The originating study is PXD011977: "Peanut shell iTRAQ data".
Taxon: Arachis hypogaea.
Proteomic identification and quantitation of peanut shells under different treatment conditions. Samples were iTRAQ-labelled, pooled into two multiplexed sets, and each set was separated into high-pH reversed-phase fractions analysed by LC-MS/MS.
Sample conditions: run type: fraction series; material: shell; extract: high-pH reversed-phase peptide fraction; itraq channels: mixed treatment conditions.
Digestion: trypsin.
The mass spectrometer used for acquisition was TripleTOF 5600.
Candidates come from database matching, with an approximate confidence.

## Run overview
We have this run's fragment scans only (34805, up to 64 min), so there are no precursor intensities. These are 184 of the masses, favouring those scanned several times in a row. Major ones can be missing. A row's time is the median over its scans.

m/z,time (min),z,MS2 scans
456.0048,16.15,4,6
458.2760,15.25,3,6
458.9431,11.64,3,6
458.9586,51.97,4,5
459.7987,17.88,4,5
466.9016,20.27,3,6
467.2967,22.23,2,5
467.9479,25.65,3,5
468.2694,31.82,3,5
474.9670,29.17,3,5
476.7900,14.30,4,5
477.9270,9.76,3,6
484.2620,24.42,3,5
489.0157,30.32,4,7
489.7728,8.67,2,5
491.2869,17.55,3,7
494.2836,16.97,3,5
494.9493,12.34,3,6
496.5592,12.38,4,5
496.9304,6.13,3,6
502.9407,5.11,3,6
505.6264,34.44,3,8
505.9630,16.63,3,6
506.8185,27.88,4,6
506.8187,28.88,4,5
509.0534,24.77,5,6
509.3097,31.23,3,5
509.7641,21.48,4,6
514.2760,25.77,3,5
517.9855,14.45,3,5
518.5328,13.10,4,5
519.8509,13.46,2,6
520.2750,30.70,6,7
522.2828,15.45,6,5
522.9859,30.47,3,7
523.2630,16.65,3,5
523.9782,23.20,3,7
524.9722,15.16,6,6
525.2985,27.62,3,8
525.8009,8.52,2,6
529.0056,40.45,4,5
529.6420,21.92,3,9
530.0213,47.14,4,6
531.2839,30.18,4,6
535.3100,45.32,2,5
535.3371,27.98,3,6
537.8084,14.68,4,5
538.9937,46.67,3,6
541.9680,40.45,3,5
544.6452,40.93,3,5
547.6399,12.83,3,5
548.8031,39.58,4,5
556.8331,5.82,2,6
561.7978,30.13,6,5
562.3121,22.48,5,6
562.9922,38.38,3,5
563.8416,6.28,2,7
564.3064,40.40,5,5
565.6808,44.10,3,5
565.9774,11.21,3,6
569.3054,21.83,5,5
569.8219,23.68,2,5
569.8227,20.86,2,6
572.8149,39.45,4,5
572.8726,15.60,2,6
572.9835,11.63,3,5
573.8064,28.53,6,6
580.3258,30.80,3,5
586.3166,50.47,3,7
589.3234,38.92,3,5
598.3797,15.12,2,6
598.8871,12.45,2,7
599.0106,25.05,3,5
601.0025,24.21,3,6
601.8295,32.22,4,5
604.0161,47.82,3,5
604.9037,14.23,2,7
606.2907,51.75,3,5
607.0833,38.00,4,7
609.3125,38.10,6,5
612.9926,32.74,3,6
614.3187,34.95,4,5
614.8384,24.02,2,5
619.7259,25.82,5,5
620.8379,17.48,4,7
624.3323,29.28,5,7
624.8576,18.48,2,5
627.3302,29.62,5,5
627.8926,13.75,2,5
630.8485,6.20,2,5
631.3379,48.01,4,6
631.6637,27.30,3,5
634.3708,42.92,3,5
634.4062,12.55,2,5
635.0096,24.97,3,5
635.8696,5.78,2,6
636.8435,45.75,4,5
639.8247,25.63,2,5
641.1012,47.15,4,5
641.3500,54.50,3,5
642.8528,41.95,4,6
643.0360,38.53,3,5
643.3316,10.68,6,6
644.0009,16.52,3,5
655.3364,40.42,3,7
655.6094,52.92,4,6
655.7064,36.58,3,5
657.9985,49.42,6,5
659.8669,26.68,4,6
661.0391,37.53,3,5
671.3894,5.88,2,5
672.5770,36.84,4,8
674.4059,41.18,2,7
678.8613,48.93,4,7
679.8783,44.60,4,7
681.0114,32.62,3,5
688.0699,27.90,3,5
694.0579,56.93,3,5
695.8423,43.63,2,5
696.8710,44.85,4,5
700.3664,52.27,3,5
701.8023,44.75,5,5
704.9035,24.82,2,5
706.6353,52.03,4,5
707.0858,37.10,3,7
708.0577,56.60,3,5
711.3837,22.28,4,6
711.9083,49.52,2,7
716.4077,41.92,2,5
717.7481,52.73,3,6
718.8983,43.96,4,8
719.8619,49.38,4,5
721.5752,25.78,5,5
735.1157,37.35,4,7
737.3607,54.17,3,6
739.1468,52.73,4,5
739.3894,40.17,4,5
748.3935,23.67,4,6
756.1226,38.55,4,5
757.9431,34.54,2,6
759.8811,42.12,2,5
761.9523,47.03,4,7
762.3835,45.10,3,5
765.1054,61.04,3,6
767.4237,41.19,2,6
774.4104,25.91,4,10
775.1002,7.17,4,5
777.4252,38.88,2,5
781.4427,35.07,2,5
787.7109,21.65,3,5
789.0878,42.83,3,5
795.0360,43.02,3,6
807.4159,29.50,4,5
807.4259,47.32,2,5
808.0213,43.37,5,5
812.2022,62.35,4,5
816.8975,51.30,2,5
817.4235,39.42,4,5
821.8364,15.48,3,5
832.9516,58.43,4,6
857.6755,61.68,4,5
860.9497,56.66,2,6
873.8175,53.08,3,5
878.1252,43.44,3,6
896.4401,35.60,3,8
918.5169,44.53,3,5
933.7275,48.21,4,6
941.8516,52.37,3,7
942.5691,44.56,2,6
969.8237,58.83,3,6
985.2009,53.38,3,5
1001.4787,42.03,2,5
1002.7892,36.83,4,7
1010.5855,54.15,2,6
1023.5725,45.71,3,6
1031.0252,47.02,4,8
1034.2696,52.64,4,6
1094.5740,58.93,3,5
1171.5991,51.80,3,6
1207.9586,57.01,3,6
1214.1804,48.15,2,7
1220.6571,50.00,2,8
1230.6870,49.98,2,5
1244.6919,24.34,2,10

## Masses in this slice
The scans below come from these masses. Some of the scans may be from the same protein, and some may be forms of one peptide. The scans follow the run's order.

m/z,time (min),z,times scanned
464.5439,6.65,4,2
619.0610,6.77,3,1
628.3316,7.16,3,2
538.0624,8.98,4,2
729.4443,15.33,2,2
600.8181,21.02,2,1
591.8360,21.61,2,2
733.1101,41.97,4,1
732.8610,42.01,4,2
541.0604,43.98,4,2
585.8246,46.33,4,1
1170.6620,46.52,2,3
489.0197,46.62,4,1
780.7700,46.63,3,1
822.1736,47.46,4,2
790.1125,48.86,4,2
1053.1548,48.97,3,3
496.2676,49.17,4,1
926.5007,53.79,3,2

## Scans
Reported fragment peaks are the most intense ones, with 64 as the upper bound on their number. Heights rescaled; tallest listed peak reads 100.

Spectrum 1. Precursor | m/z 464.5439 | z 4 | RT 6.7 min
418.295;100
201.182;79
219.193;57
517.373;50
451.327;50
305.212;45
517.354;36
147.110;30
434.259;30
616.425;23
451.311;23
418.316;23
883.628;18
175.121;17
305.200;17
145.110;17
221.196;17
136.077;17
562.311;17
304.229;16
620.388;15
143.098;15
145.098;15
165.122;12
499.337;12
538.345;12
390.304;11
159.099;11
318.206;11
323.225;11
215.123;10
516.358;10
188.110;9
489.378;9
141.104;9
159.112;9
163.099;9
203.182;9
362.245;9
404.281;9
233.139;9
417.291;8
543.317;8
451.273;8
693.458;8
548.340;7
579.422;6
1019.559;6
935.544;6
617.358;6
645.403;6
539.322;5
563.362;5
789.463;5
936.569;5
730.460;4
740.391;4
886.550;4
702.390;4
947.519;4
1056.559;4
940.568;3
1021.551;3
Candidates:
1) (itraq8)-LVVNQNK(itraq8)K(itraq8) - 0.99
Protein: Clathrin heavy chain (Ahy_A07g031850, A0A445C5B9)
Assigned peaks: 451.311: y1, 883.628: y2, 499.337: y3(2+), 563.362: y4(2+), 620.388: y5(2+), 418.295: b1, 517.373: b2, 616.425: b3, 390.304: a1, 489.378: a2, 305.212: cleaved tag

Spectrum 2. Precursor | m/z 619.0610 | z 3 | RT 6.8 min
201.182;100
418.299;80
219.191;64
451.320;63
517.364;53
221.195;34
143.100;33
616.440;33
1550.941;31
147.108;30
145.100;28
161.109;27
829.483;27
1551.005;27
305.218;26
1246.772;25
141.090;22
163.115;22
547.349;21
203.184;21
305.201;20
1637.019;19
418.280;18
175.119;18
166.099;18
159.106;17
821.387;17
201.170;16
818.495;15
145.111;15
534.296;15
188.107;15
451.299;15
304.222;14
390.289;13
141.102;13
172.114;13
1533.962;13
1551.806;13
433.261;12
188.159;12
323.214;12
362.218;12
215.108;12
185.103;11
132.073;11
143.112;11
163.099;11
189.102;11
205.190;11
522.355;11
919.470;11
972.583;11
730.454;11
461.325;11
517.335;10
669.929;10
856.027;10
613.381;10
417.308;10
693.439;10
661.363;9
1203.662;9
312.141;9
The same neutral mass as scan 1, in a different charge state and at about the same time. The peaks in common include scan 1's b1, b2, b3 and y1.
Candidates:
1) (itraq8)-LVVNQNK(itraq8)K(itraq8) - 0.95
Protein: Clathrin heavy chain (Ahy_A07g031850, A0A445C5B9)
Assigned peaks: 451.320: y1, 669.929: y6(2+), 418.299: b1, 517.364: b2, 616.440: b3, 972.583: b6

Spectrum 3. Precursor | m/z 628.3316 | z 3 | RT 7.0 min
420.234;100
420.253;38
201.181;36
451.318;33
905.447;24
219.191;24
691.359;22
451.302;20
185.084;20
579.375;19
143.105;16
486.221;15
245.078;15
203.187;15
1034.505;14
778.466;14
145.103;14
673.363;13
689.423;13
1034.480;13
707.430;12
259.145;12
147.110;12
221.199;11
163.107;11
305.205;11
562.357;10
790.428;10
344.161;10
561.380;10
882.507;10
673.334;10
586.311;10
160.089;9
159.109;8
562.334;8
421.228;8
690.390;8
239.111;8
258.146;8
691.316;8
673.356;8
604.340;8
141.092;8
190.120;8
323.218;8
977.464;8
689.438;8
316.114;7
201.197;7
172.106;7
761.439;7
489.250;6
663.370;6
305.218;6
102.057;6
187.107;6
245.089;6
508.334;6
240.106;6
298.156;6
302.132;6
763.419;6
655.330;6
Candidates:
1) (itraq8)-DPSSVDEAAQQK(itraq8) - 0.99
Protein: Hydroxymethylglutaryl-CoA synthase (Ahy_B05g079165, A0A444Z990)
Assigned peaks: 451.318: y1, 579.375: y2, 707.430: y3, 778.466: y4, 420.234: b1, 691.359: b4, 790.428: b5, 905.447: b6, 1034.505: b7, 562.357: y2-17, 689.423: y3-18, 761.439: y4-17, 586.311: b3-18, 673.356: b4-18, 302.132: int SVD, 316.114: int DEA, 486.221: int PSSVD

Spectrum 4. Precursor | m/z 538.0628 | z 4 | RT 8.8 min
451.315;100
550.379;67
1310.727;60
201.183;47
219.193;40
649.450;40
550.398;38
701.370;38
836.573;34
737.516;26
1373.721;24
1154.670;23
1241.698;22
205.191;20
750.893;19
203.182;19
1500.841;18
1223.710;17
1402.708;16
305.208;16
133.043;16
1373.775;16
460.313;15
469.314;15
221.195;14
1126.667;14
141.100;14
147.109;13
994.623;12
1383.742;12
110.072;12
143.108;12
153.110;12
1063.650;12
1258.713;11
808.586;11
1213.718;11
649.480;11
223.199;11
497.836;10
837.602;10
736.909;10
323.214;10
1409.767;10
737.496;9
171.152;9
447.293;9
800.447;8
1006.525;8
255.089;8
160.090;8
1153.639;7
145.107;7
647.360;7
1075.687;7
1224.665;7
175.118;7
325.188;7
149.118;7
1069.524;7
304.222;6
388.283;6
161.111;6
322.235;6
Candidates:
1) (itraq8)-K(itraq8)VTGC(cam)SC(cam)VVVK(itraq8) - 0.99
Protein: 40S ribosomal protein S12 (Ahy_B09g094638, A0A444XBV0)
Assigned peaks: 451.315: y1, 550.379: y2, 649.450: y3, 737.516: b1, 836.573: b2, 469.314: b3(2+), 994.623: b4, 1154.670: b5, 1241.698: b6, 701.370: b7(2+), 750.893: b8(2+), 800.447: b9(2+), 460.313: b3-18(2+), 1223.710: b6-18, 1224.665: b6-17, 1383.742: b7-18, 808.586: a2, 133.043: C(cam) immonium, 305.208: cleaved tag

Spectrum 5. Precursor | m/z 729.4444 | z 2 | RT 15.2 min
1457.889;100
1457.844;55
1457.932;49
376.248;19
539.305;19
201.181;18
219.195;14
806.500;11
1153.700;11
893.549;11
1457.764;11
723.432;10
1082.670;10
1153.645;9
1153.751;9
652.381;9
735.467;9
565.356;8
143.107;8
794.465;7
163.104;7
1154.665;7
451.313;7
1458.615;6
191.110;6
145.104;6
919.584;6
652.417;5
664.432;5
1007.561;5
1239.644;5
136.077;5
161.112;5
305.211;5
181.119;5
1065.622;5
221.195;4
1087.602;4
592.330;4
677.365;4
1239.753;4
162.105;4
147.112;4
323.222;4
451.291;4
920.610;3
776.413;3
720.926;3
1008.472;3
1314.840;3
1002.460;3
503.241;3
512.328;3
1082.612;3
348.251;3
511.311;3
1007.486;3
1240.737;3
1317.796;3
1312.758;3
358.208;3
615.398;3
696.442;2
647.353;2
Candidates:
1) (itraq8)-AYIAAVNK(itraq8) - 0.99
Protein: 2-isopropylmalate synthase (Ahy_B09g099473, A0A444XTV0)
Assigned peaks: 451.313: y1, 565.356: y2, 664.432: y3, 735.467: y4, 806.500: y5, 919.584: y6, 1082.670: y7, 376.248: b1, 539.305: b2, 723.432: b4, 794.465: b5, 893.549: b6, 1065.622: y7-17, 348.251: a1, 511.311: a2, 720.926: parent-17(2+), 1457.889: parent, 136.077: Y immonium, 305.211: cleaved tag

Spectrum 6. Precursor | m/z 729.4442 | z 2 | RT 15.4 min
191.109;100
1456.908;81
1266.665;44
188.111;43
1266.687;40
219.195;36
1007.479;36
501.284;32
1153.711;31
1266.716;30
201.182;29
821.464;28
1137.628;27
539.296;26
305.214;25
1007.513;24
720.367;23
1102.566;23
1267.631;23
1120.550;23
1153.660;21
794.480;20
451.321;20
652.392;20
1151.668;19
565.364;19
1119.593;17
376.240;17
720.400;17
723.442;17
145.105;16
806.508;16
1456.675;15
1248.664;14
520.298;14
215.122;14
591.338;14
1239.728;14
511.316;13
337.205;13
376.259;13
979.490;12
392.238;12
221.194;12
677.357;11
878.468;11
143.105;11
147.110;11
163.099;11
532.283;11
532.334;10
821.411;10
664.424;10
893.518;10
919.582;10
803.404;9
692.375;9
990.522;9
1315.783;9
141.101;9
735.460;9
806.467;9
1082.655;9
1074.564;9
Same precursor as scan 5 and at about the same time. The peaks in common include that scan's b5, y1, y2, y3, y4, y5, y6 and y7.
Candidates:
1) (itraq8)-AYIAAVNK(itraq8) - 0.90
Protein: 2-isopropylmalate synthase (Ahy_B09g099473, A0A444XTV0)
Assigned peaks: 451.321: y1, 565.364: y2, 664.424: y3, 735.460: y4, 806.508: y5, 919.582: y6, 1082.655: y7, 652.392: b3, 723.442: b4, 794.480: b5, 511.316: a2, 305.214: cleaved tag

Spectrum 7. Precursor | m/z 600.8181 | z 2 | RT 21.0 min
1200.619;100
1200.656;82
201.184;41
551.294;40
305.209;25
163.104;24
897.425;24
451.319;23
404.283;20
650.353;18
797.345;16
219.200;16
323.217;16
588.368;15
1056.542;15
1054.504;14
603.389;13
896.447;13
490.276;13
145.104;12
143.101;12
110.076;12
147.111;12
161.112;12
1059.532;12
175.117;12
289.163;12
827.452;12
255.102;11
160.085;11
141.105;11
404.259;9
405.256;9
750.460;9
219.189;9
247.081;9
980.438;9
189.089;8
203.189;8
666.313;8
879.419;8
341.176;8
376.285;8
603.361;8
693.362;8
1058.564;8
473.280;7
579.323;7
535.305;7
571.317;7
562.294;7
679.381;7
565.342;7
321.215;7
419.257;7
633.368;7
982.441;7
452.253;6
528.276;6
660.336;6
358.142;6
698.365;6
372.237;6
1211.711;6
Candidates:
1) (itraq8)-VMDYVNR - 0.90
Protein: Clathrin heavy chain (Ahy_A07g031850, A0A445C5B9)
Assigned peaks: 175.117: y1, 289.163: y2, 551.294: y4, 666.313: y5, 797.345: y6, 404.283: b1, 650.353: b3, 376.285: a1

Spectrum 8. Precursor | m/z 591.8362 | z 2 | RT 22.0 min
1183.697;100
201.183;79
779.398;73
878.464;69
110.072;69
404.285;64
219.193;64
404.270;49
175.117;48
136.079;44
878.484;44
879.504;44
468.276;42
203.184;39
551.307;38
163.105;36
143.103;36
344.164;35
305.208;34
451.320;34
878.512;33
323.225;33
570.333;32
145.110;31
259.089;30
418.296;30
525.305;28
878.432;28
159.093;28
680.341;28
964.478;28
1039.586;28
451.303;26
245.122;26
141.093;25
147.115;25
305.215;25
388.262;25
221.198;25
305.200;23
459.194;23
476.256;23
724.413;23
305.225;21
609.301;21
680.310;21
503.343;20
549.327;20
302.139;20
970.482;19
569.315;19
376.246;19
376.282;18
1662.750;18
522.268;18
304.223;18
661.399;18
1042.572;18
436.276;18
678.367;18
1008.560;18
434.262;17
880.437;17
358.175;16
Candidates:
1) (itraq8)-VVASFAER - 0.75
Protein: a variant or close relative of Clathrin heavy chain (Ahy_A07g031850, A0A445C5B9), if the peptide is right
Assigned peaks: 175.117: y1, 522.268: y4, 609.301: y5, 680.341: y6, 779.398: y7, 404.285: b1, 503.343: b2, 1008.560: b7, 358.175: y3-17, 376.282: a1, 305.215: cleaved tag

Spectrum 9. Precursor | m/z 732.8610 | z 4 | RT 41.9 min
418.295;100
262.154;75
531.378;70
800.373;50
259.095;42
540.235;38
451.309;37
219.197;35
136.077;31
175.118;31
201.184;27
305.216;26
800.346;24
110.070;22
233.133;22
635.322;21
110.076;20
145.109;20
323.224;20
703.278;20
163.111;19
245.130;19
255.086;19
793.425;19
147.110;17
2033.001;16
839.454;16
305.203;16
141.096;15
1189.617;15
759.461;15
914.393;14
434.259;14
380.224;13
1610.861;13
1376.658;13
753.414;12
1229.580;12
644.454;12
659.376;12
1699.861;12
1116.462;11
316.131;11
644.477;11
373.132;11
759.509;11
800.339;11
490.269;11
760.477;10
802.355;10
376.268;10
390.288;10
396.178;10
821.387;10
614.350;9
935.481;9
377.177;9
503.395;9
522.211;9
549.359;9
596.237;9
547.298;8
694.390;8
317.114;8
Candidates:
1) (itraq8)-IIIDSNN(deam)NPEHFLTTNPYYDSR - 0.30
2) (itraq8)-IIIDSN(deam)NNPEHFLTTNPYYDSR - 0.25
3) (itraq8)-IIIDSNNN(deam)PEHFLTTNPYYDSR - 0.25
4) (itraq8)-IIIDSNNNPEHFLTTNPYYDSR via the M+1 peak - 0.05
Protein: Clathrin heavy chain (Ahy_A07g031850, A0A445C5B9)
Assigned peaks for the leading candidate: 175.118: y1, 262.154: y2, 377.177: y3, 540.235: y4, 800.346: y6, 914.393: y7, 1229.580: y10, 1376.658: y11, 418.295: b1, 531.378: b2, 644.454: b3, 1189.617: b8, 1699.861: b12, 503.395: a2, 110.070: H immonium, 136.077: Y immonium

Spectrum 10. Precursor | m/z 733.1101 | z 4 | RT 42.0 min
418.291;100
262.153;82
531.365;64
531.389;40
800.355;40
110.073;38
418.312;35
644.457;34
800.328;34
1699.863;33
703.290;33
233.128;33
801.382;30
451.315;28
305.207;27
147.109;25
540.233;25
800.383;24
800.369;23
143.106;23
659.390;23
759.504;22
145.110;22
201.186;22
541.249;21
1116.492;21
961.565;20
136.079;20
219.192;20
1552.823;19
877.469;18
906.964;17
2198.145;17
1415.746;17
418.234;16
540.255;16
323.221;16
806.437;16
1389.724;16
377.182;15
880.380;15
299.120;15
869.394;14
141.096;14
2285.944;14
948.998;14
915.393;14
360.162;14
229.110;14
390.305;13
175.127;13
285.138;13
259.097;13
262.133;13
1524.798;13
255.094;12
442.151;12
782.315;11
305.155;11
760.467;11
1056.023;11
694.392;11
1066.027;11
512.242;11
Candidates:
1) (itraq8)-IIIDSN(deam)NNPEHFLTTNPYYDSR via the M+1 peak - 0.70
2) (itraq8)-IIIDSN(deam)NNPEHFLTTN(deam)PYYDSR - 0.10
The extra dalton could be deamidation or an isotope peak.
Protein: Clathrin heavy chain (Ahy_A07g031850, A0A445C5B9), if the peptide is right
Assigned peaks for the leading candidate: 262.153: y2, 377.182: y3, 540.233: y4, 800.355: y6, 1116.492: y9, 418.291: b1, 531.389: b2, 644.457: b3, 759.504: b4, 961.565: b6, 1415.746: b10, 1699.863: b12, 906.964: b13(2+), 948.998: b14-17(2+), 1056.023: b16-18(2+), 390.305: a1, 110.073: H immonium

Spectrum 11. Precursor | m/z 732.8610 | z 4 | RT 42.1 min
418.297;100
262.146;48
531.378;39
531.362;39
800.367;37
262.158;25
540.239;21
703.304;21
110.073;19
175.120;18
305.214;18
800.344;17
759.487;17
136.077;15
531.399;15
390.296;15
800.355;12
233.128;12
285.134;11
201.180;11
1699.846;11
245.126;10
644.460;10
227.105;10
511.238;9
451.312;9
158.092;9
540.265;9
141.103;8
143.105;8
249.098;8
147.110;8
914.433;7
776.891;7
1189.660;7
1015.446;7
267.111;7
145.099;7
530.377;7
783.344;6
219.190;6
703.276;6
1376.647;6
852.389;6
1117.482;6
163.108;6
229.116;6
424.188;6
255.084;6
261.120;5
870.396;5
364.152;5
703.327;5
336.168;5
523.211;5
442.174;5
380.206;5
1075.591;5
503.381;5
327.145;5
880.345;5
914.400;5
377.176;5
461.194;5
Candidates:
1) (itraq8)-IIIDSNN(deam)NPEHFLTTNPYYDSR - 0.50
2) (itraq8)-IIIDSN(deam)NNPEHFLTTNPYYDSR - 0.40
Positional isomers that this scan does not fully resolve.
Protein: Clathrin heavy chain (Ahy_A07g031850, A0A445C5B9)
Assigned peaks for the leading candidate: 175.120: y1, 262.146: y2, 377.176: y3, 540.239: y4, 703.304: y5, 800.355: y6, 914.400: y7, 1015.446: y8, 1376.647: y11, 870.396: y14(2+), 418.297: b1, 531.378: b2, 644.460: b3, 759.487: b4, 1075.591: b7, 776.891: b11(2+), 1699.846: b12, 158.092: y1-17, 245.126: y2-17, 523.211: y4-17, 783.344: y6-17, 390.296: a1, 503.381: a2, 229.116: int ID, 233.128: int PY-28, 261.120: int PY, 285.134: int HF, 424.188: int PYY, 110.073: H immonium, 136.077: Y immonium, 305.214: cleaved tag

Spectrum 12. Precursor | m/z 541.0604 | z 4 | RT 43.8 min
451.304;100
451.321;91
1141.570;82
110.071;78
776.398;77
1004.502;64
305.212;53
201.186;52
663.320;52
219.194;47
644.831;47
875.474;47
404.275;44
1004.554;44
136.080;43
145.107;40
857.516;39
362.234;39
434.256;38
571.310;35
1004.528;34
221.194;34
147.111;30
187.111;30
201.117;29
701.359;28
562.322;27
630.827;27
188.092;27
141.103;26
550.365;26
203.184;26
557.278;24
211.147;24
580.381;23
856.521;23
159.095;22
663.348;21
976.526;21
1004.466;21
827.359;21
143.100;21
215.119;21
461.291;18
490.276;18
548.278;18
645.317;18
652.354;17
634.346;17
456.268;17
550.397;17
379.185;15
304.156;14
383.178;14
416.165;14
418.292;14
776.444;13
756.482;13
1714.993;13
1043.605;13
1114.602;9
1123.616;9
Candidates:
1) (itraq8)-ENDLVEHFIPLVK(itraq8) - 0.99
Protein: Serine/threonine-protein phosphatase 2A 65 kDa regulatory subunit A beta isoform (Ahy_B09g099819, A0A444XUZ9)
Assigned peaks: 451.321: y1, 550.397: y2, 434.256: b1, 663.320: b3, 776.398: b4, 875.474: b5, 1004.528: b6, 1141.570: b7, 644.831: b8(2+), 701.359: b9(2+), 645.317: b3-18, 976.526: a6, 110.071: H immonium, 305.212: cleaved tag

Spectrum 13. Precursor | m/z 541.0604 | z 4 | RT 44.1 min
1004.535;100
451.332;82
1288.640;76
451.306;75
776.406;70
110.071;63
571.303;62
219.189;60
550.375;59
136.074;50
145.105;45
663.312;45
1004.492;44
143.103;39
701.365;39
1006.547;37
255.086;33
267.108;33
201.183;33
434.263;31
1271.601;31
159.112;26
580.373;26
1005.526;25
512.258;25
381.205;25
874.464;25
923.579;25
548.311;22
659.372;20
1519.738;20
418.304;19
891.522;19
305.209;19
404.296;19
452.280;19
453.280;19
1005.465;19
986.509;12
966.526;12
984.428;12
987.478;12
Same precursor as scan 12 and at about the same time. The peaks in common include that scan's b1, b3, b4, b6 and b9(2+).
Candidates:
1) (itraq8)-ENDLVEHFIPLVK(itraq8) - 0.95
Protein: Serine/threonine-protein phosphatase 2A 65 kDa regulatory subunit A beta isoform (Ahy_B09g099819, A0A444XUZ9)
Assigned peaks: 434.263: b1, 663.312: b3, 776.406: b4, 1004.535: b6, 571.303: b7(2+), 1288.640: b8, 701.365: b9(2+), 986.509: b6-18, 987.478: b6-17, 1271.601: b8-17, 110.071: H immonium, 305.209: cleaved tag

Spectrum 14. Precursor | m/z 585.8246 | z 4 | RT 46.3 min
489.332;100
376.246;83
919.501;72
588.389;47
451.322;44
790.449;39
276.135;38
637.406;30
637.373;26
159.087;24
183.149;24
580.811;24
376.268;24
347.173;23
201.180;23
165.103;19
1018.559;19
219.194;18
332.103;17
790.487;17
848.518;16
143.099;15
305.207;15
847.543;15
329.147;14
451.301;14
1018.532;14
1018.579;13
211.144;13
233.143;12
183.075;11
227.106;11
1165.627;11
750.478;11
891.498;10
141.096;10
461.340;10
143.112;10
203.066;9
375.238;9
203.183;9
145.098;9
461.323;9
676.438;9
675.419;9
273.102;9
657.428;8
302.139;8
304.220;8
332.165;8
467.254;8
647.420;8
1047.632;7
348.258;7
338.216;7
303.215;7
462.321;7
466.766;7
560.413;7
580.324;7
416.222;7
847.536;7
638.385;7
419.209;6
Candidates:
1) (itraq8)-ALVSDEVFQAEPIWK(itraq8) - 0.99
Protein: 2-isopropylmalate synthase (Ahy_B09g099473, A0A444XTV0)
Assigned peaks: 451.322: y1, 637.406: y2, 750.478: y3, 847.536: y4, 1047.632: y6, 376.246: b1, 489.332: b2, 790.449: b5, 919.501: b6, 1018.579: b7, 1165.627: b8, 657.428: b4-18, 348.258: a1, 461.340: a2, 560.413: a3, 329.147: int QAE, 347.173: int FQA

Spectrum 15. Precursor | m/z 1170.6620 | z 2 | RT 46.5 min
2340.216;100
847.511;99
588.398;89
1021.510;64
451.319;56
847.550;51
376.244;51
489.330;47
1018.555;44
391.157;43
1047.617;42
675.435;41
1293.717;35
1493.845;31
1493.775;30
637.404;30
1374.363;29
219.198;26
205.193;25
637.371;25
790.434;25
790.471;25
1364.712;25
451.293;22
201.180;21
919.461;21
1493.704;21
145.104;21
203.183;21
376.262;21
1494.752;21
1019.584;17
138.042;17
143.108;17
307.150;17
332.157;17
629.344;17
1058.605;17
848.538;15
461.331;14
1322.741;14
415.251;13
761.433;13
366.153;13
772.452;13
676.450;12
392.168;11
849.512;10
Same neutral mass as scan 14, in a different charge state and at about the same time. The peaks in common include scan 14's b1, b2, y1, y2, y4 and y6.
Candidates:
1) (itraq8)-ALVSDEVFQAEPIWK(itraq8) - 0.99
Protein: 2-isopropylmalate synthase (Ahy_B09g099473, A0A444XTV0)
Assigned peaks: 451.319: y1, 637.404: y2, 847.550: y4, 1047.617: y6, 1322.741: y8, 376.244: b1, 489.330: b2, 588.398: b3, 675.435: b4, 790.471: b5, 1018.555: b7, 1293.717: b9, 1364.712: b10, 1493.775: b11, 772.452: b5-18, 461.331: a2

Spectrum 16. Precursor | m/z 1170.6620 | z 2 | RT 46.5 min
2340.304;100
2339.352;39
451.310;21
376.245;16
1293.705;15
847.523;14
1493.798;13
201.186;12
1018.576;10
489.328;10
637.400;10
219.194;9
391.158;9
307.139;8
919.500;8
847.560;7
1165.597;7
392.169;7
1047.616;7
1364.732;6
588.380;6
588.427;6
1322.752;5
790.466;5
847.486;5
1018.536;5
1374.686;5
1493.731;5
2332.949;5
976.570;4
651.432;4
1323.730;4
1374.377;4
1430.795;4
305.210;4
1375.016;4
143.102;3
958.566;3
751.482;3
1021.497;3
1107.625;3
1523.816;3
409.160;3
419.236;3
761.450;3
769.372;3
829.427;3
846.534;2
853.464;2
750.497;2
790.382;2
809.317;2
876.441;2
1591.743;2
Same precursor as scan 15 and at about the same time. Recurring here: that scan's b7, b9, b10, b11, y1, y2, y6 and y8.
Candidates:
1) (itraq8)-ALVSDEVFQAEPIWK(itraq8) - 0.99
Protein: 2-isopropylmalate synthase (Ahy_B09g099473, A0A444XTV0)
Assigned peaks: 451.310: y1, 637.400: y2, 847.523: y4, 976.570: y5, 1047.616: y6, 1322.752: y8, 376.245: b1, 489.328: b2, 790.466: b5, 919.500: b6, 1018.576: b7, 1293.705: b9, 1364.732: b10, 1493.798: b11, 958.566: y5-18, 2340.304: parent, 305.210: cleaved tag

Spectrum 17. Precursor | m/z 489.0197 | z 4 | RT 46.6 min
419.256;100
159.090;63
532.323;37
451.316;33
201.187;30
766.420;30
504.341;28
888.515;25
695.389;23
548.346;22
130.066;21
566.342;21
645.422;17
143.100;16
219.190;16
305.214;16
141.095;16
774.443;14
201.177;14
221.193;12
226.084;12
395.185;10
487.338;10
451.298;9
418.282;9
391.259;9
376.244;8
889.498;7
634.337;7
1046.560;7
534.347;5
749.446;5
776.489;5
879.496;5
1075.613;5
Candidates:
1) (itraq8)-NLLENWLAEDK(itraq8) - 0.99
Protein: Clathrin heavy chain (Ahy_A07g031850, A0A445C5B9)
Assigned peaks: 451.316: y1, 566.342: y2, 695.389: y3, 766.420: y4, 879.496: y5, 419.256: b1, 645.422: b3, 888.515: b5, 391.259: a1, 504.341: a2, 159.090: W immonium, 305.214: cleaved tag

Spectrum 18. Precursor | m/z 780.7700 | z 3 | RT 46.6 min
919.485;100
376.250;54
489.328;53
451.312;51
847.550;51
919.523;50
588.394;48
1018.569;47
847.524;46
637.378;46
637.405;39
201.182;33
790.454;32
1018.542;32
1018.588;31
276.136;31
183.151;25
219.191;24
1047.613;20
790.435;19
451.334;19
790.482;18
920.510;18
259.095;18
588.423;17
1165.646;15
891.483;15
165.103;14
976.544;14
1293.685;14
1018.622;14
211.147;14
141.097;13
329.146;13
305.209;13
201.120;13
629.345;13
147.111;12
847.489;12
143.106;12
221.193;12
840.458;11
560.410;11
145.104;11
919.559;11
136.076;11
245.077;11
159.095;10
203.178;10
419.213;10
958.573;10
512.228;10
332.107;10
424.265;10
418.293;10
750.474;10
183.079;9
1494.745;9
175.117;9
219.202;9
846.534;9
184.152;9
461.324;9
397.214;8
The same neutral mass as scan 14, at another charge and at about the same time. The peaks in common include scan 14's b5, b6, b7, b8, y1, y3, y4 and y6.
Candidates:
1) (itraq8)-ALVSDEVFQAEPIWK(itraq8) - 0.99
Protein: 2-isopropylmalate synthase (Ahy_B09g099473, A0A444XTV0)
Assigned peaks: 451.312: y1, 750.474: y3, 847.524: y4, 424.265: y4(2+), 1047.613: y6, 376.250: b1, 489.328: b2, 588.394: b3, 790.454: b5, 919.485: b6, 1018.569: b7, 1165.646: b8, 1293.685: b9, 958.573: y5-18, 560.410: a3, 332.107: int SDE, 305.209: cleaved tag

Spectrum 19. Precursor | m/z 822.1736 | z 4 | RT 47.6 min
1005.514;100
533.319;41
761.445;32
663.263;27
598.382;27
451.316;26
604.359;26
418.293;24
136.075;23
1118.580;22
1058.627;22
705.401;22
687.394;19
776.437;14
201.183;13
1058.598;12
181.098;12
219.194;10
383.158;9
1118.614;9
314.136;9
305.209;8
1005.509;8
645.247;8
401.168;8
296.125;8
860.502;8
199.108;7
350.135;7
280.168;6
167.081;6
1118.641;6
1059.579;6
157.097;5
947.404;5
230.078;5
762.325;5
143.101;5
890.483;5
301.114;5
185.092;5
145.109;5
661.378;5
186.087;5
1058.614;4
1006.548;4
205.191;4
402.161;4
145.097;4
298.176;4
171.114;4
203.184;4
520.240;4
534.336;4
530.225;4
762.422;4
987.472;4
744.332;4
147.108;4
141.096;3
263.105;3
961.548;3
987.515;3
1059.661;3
Candidates: no peptide assigned

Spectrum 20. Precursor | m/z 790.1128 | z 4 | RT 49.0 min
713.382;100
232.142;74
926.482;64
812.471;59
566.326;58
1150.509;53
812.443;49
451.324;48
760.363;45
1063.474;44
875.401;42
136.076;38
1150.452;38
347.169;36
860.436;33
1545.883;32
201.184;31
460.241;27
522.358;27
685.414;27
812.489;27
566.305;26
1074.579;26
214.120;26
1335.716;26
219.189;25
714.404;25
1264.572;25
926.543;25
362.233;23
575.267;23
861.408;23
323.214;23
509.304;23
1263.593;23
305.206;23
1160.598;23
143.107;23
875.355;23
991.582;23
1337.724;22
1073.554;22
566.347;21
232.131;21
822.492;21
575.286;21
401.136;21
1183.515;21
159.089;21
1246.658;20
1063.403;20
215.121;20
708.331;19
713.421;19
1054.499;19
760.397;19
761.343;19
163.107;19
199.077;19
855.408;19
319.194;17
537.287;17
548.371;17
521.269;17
Candidates:
1) (itraq8)-GFGFVNFSSDESASSALSGMDGQDLN(deam)GR - 0.90
Protein: RRM domain-containing protein (Ahy_A04g021461, A0A445DKG9)
Assigned peaks: 232.142: y2, 347.169: y3, 575.286: y5, 760.363: y7, 875.401: y8, 362.233: b1, 509.304: b2, 566.326: b3, 713.382: b4, 812.471: b5, 1073.554: b7, 1160.598: b8

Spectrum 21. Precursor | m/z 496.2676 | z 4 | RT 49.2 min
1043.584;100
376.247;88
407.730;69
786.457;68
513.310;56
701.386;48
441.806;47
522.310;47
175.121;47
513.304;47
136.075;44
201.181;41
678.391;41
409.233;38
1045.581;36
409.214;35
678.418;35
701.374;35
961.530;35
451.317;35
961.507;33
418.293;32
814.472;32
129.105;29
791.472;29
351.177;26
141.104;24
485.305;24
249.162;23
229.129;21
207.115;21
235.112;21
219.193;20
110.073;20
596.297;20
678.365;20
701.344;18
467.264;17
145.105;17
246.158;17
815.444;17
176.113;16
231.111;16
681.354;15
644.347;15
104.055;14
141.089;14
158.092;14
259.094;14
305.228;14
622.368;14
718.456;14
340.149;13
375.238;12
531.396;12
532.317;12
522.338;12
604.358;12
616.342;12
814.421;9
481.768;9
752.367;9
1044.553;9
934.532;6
Candidates:
1) (itraq8)-AHMGIFTELGVLYAR - 0.99
Protein: Clathrin heavy chain (Ahy_A07g031850, A0A445C5B9)
Assigned peaks: 175.121: y1, 246.158: y2, 409.214: y3, 522.310: y4, 678.391: y6, 791.472: y7, 376.247: b1, 513.310: b2, 644.347: b3, 701.374: b4, 407.730: b5(2+), 961.530: b6, 681.354: b10(2+), 158.092: y1-17, 229.129: y2-17, 1044.553: b7-18, 485.305: a2, 104.055: M immonium, 110.073: H immonium, 136.075: Y immonium

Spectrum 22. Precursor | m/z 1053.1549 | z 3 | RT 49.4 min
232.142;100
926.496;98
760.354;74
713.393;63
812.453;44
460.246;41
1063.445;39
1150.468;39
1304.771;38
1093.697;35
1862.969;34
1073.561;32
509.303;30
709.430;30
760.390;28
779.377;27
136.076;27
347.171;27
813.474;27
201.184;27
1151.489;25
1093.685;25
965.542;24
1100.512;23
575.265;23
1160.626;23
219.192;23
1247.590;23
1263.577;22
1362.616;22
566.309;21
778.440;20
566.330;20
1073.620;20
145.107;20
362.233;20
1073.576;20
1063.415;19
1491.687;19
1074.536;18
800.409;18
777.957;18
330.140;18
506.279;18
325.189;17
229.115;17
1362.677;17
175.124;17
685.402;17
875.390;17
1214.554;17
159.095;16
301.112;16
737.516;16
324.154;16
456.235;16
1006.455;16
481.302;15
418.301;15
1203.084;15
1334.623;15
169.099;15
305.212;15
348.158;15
The same neutral mass as scan 20, at another charge and at about the same time. Recurring here: scan 20's b3, b4, b5, b7, y2, y3, y7 and y8.
Candidates:
1) (itraq8)-GFGFVNFSSDESASSALSGMDGQDLN(deam)GR - 0.90
Protein: RRM domain-containing protein (Ahy_A04g021461, A0A445DKG9)
Assigned peaks: 232.142: y2, 347.171: y3, 460.246: y4, 760.354: y7, 875.390: y8, 1063.445: y10, 1150.468: y11, 1263.577: y12, 1334.623: y13, 362.233: b1, 509.303: b2, 566.330: b3, 713.393: b4, 812.453: b5, 926.496: b6, 1073.576: b7, 1160.626: b8, 1362.677: b10, 1491.687: b11, 330.140: y3-17, 481.302: a2, 685.402: a4, 301.112: int DGQ, 305.212: cleaved tag

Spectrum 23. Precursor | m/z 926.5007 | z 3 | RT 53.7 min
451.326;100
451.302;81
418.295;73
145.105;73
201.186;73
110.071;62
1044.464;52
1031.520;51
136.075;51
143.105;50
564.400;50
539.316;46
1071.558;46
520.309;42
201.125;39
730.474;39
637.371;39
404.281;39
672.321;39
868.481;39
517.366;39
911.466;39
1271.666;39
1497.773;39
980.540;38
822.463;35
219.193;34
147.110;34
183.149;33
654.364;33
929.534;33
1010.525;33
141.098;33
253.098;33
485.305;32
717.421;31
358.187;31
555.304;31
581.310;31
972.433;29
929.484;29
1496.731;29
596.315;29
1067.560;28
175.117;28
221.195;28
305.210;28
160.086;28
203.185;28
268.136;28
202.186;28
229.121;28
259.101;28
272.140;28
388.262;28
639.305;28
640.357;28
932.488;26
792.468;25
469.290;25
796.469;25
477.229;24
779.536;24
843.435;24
Candidates:
1) (itraq8)-VIVNTHAIEPQSLVEYFGTLSR - 0.80
Protein: a variant or close relative of Clathrin heavy chain (Ahy_A07g031850, A0A445C5B9), if the peptide is right
Assigned peaks: 175.117: y1, 843.435: y7, 1071.558: y9, 1271.666: y11, 404.281: b1, 517.366: b2, 730.474: b4, 520.309: b7(2+), 110.071: H immonium, 136.075: Y immonium

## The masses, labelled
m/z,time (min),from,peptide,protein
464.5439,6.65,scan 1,(itraq8)-LVVNQNK(itraq8)K(itraq8),Clathrin heavy chain (A0A445C5B9)
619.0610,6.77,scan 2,(itraq8)-LVVNQNK(itraq8)K(itraq8),Clathrin heavy chain (A0A445C5B9)
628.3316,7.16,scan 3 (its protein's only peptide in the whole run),(itraq8)-DPSSVDEAAQQK(itraq8),Hydroxymethylglutaryl-CoA synthase (A0A444Z990) (rests on one peptide)
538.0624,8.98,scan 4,(itraq8)-K(itraq8)VTGC(cam)SC(cam)VVVK(itraq8),40S ribosomal protein S12 (A0A444XBV0)
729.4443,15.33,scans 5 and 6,(itraq8)-AYIAAVNK(itraq8),2-isopropylmalate synthase (A0A444XTV0)
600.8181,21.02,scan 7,(itraq8)-VMDYVNR,Clathrin heavy chain (A0A445C5B9)
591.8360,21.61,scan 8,(itraq8)-VVASFAER (uncertain),"a variant or close relative of Clathrin heavy chain (A0A445C5B9), if the peptide is right"
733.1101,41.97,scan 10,(itraq8)-IIIDSN(deam)NNPEHFLTTNPYYDSR via the M+1 peak (uncertain),"Clathrin heavy chain (A0A445C5B9), if the peptide is right"
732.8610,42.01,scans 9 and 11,(itraq8)-IIIDSNN(deam)NPEHFLTTNPYYDSR (site uncertain),Clathrin heavy chain (A0A445C5B9)
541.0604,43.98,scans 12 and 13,(itraq8)-ENDLVEHFIPLVK(itraq8),Serine/threonine-protein phosphatase 2A 65 kDa regulatory subunit A beta isoform (A0A444XUZ9)
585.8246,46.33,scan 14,(itraq8)-ALVSDEVFQAEPIWK(itraq8),2-isopropylmalate synthase (A0A444XTV0)
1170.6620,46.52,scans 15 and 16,(itraq8)-ALVSDEVFQAEPIWK(itraq8),2-isopropylmalate synthase (A0A444XTV0)
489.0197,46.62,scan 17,(itraq8)-NLLENWLAEDK(itraq8),Clathrin heavy chain (A0A445C5B9)
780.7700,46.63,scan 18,(itraq8)-ALVSDEVFQAEPIWK(itraq8),2-isopropylmalate synthase (A0A444XTV0)
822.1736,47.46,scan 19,not assigned,-
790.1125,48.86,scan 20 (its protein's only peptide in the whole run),(itraq8)-GFGFVNFSSDESASSALSGMDGQDLN(deam)GR,RRM domain-containing protein (A0A445DKG9) (rests on one peptide)
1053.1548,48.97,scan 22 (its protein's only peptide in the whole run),(itraq8)-GFGFVNFSSDESASSALSGMDGQDLN(deam)GR,RRM domain-containing protein (A0A445DKG9) (rests on one peptide)
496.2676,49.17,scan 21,(itraq8)-AHMGIFTELGVLYAR,Clathrin heavy chain (A0A445C5B9)
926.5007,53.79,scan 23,(itraq8)-VIVNTHAIEPQSLVEYFGTLSR (uncertain),"a variant or close relative of Clathrin heavy chain (A0A445C5B9), if the peptide is right"

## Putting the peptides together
- Scans 1, 2, 7, 9, 11, 17 and 21: 5 peptides of Clathrin heavy chain (Ahy_A07g031850, A0A445C5B9). These scans cover residues 451-469, 896-917, 1054-1060 and 1326-1340 of its 1708 residues. Scans 8, 10 and 23 may belong here too.
- Scans 5, 6, 14, 15, 16 and 18: 2 peptides of 2-isopropylmalate synthase (Ahy_B09g099473, A0A444XTV0). These scans cover residues 481-495 and 609-616 of its 710 residues.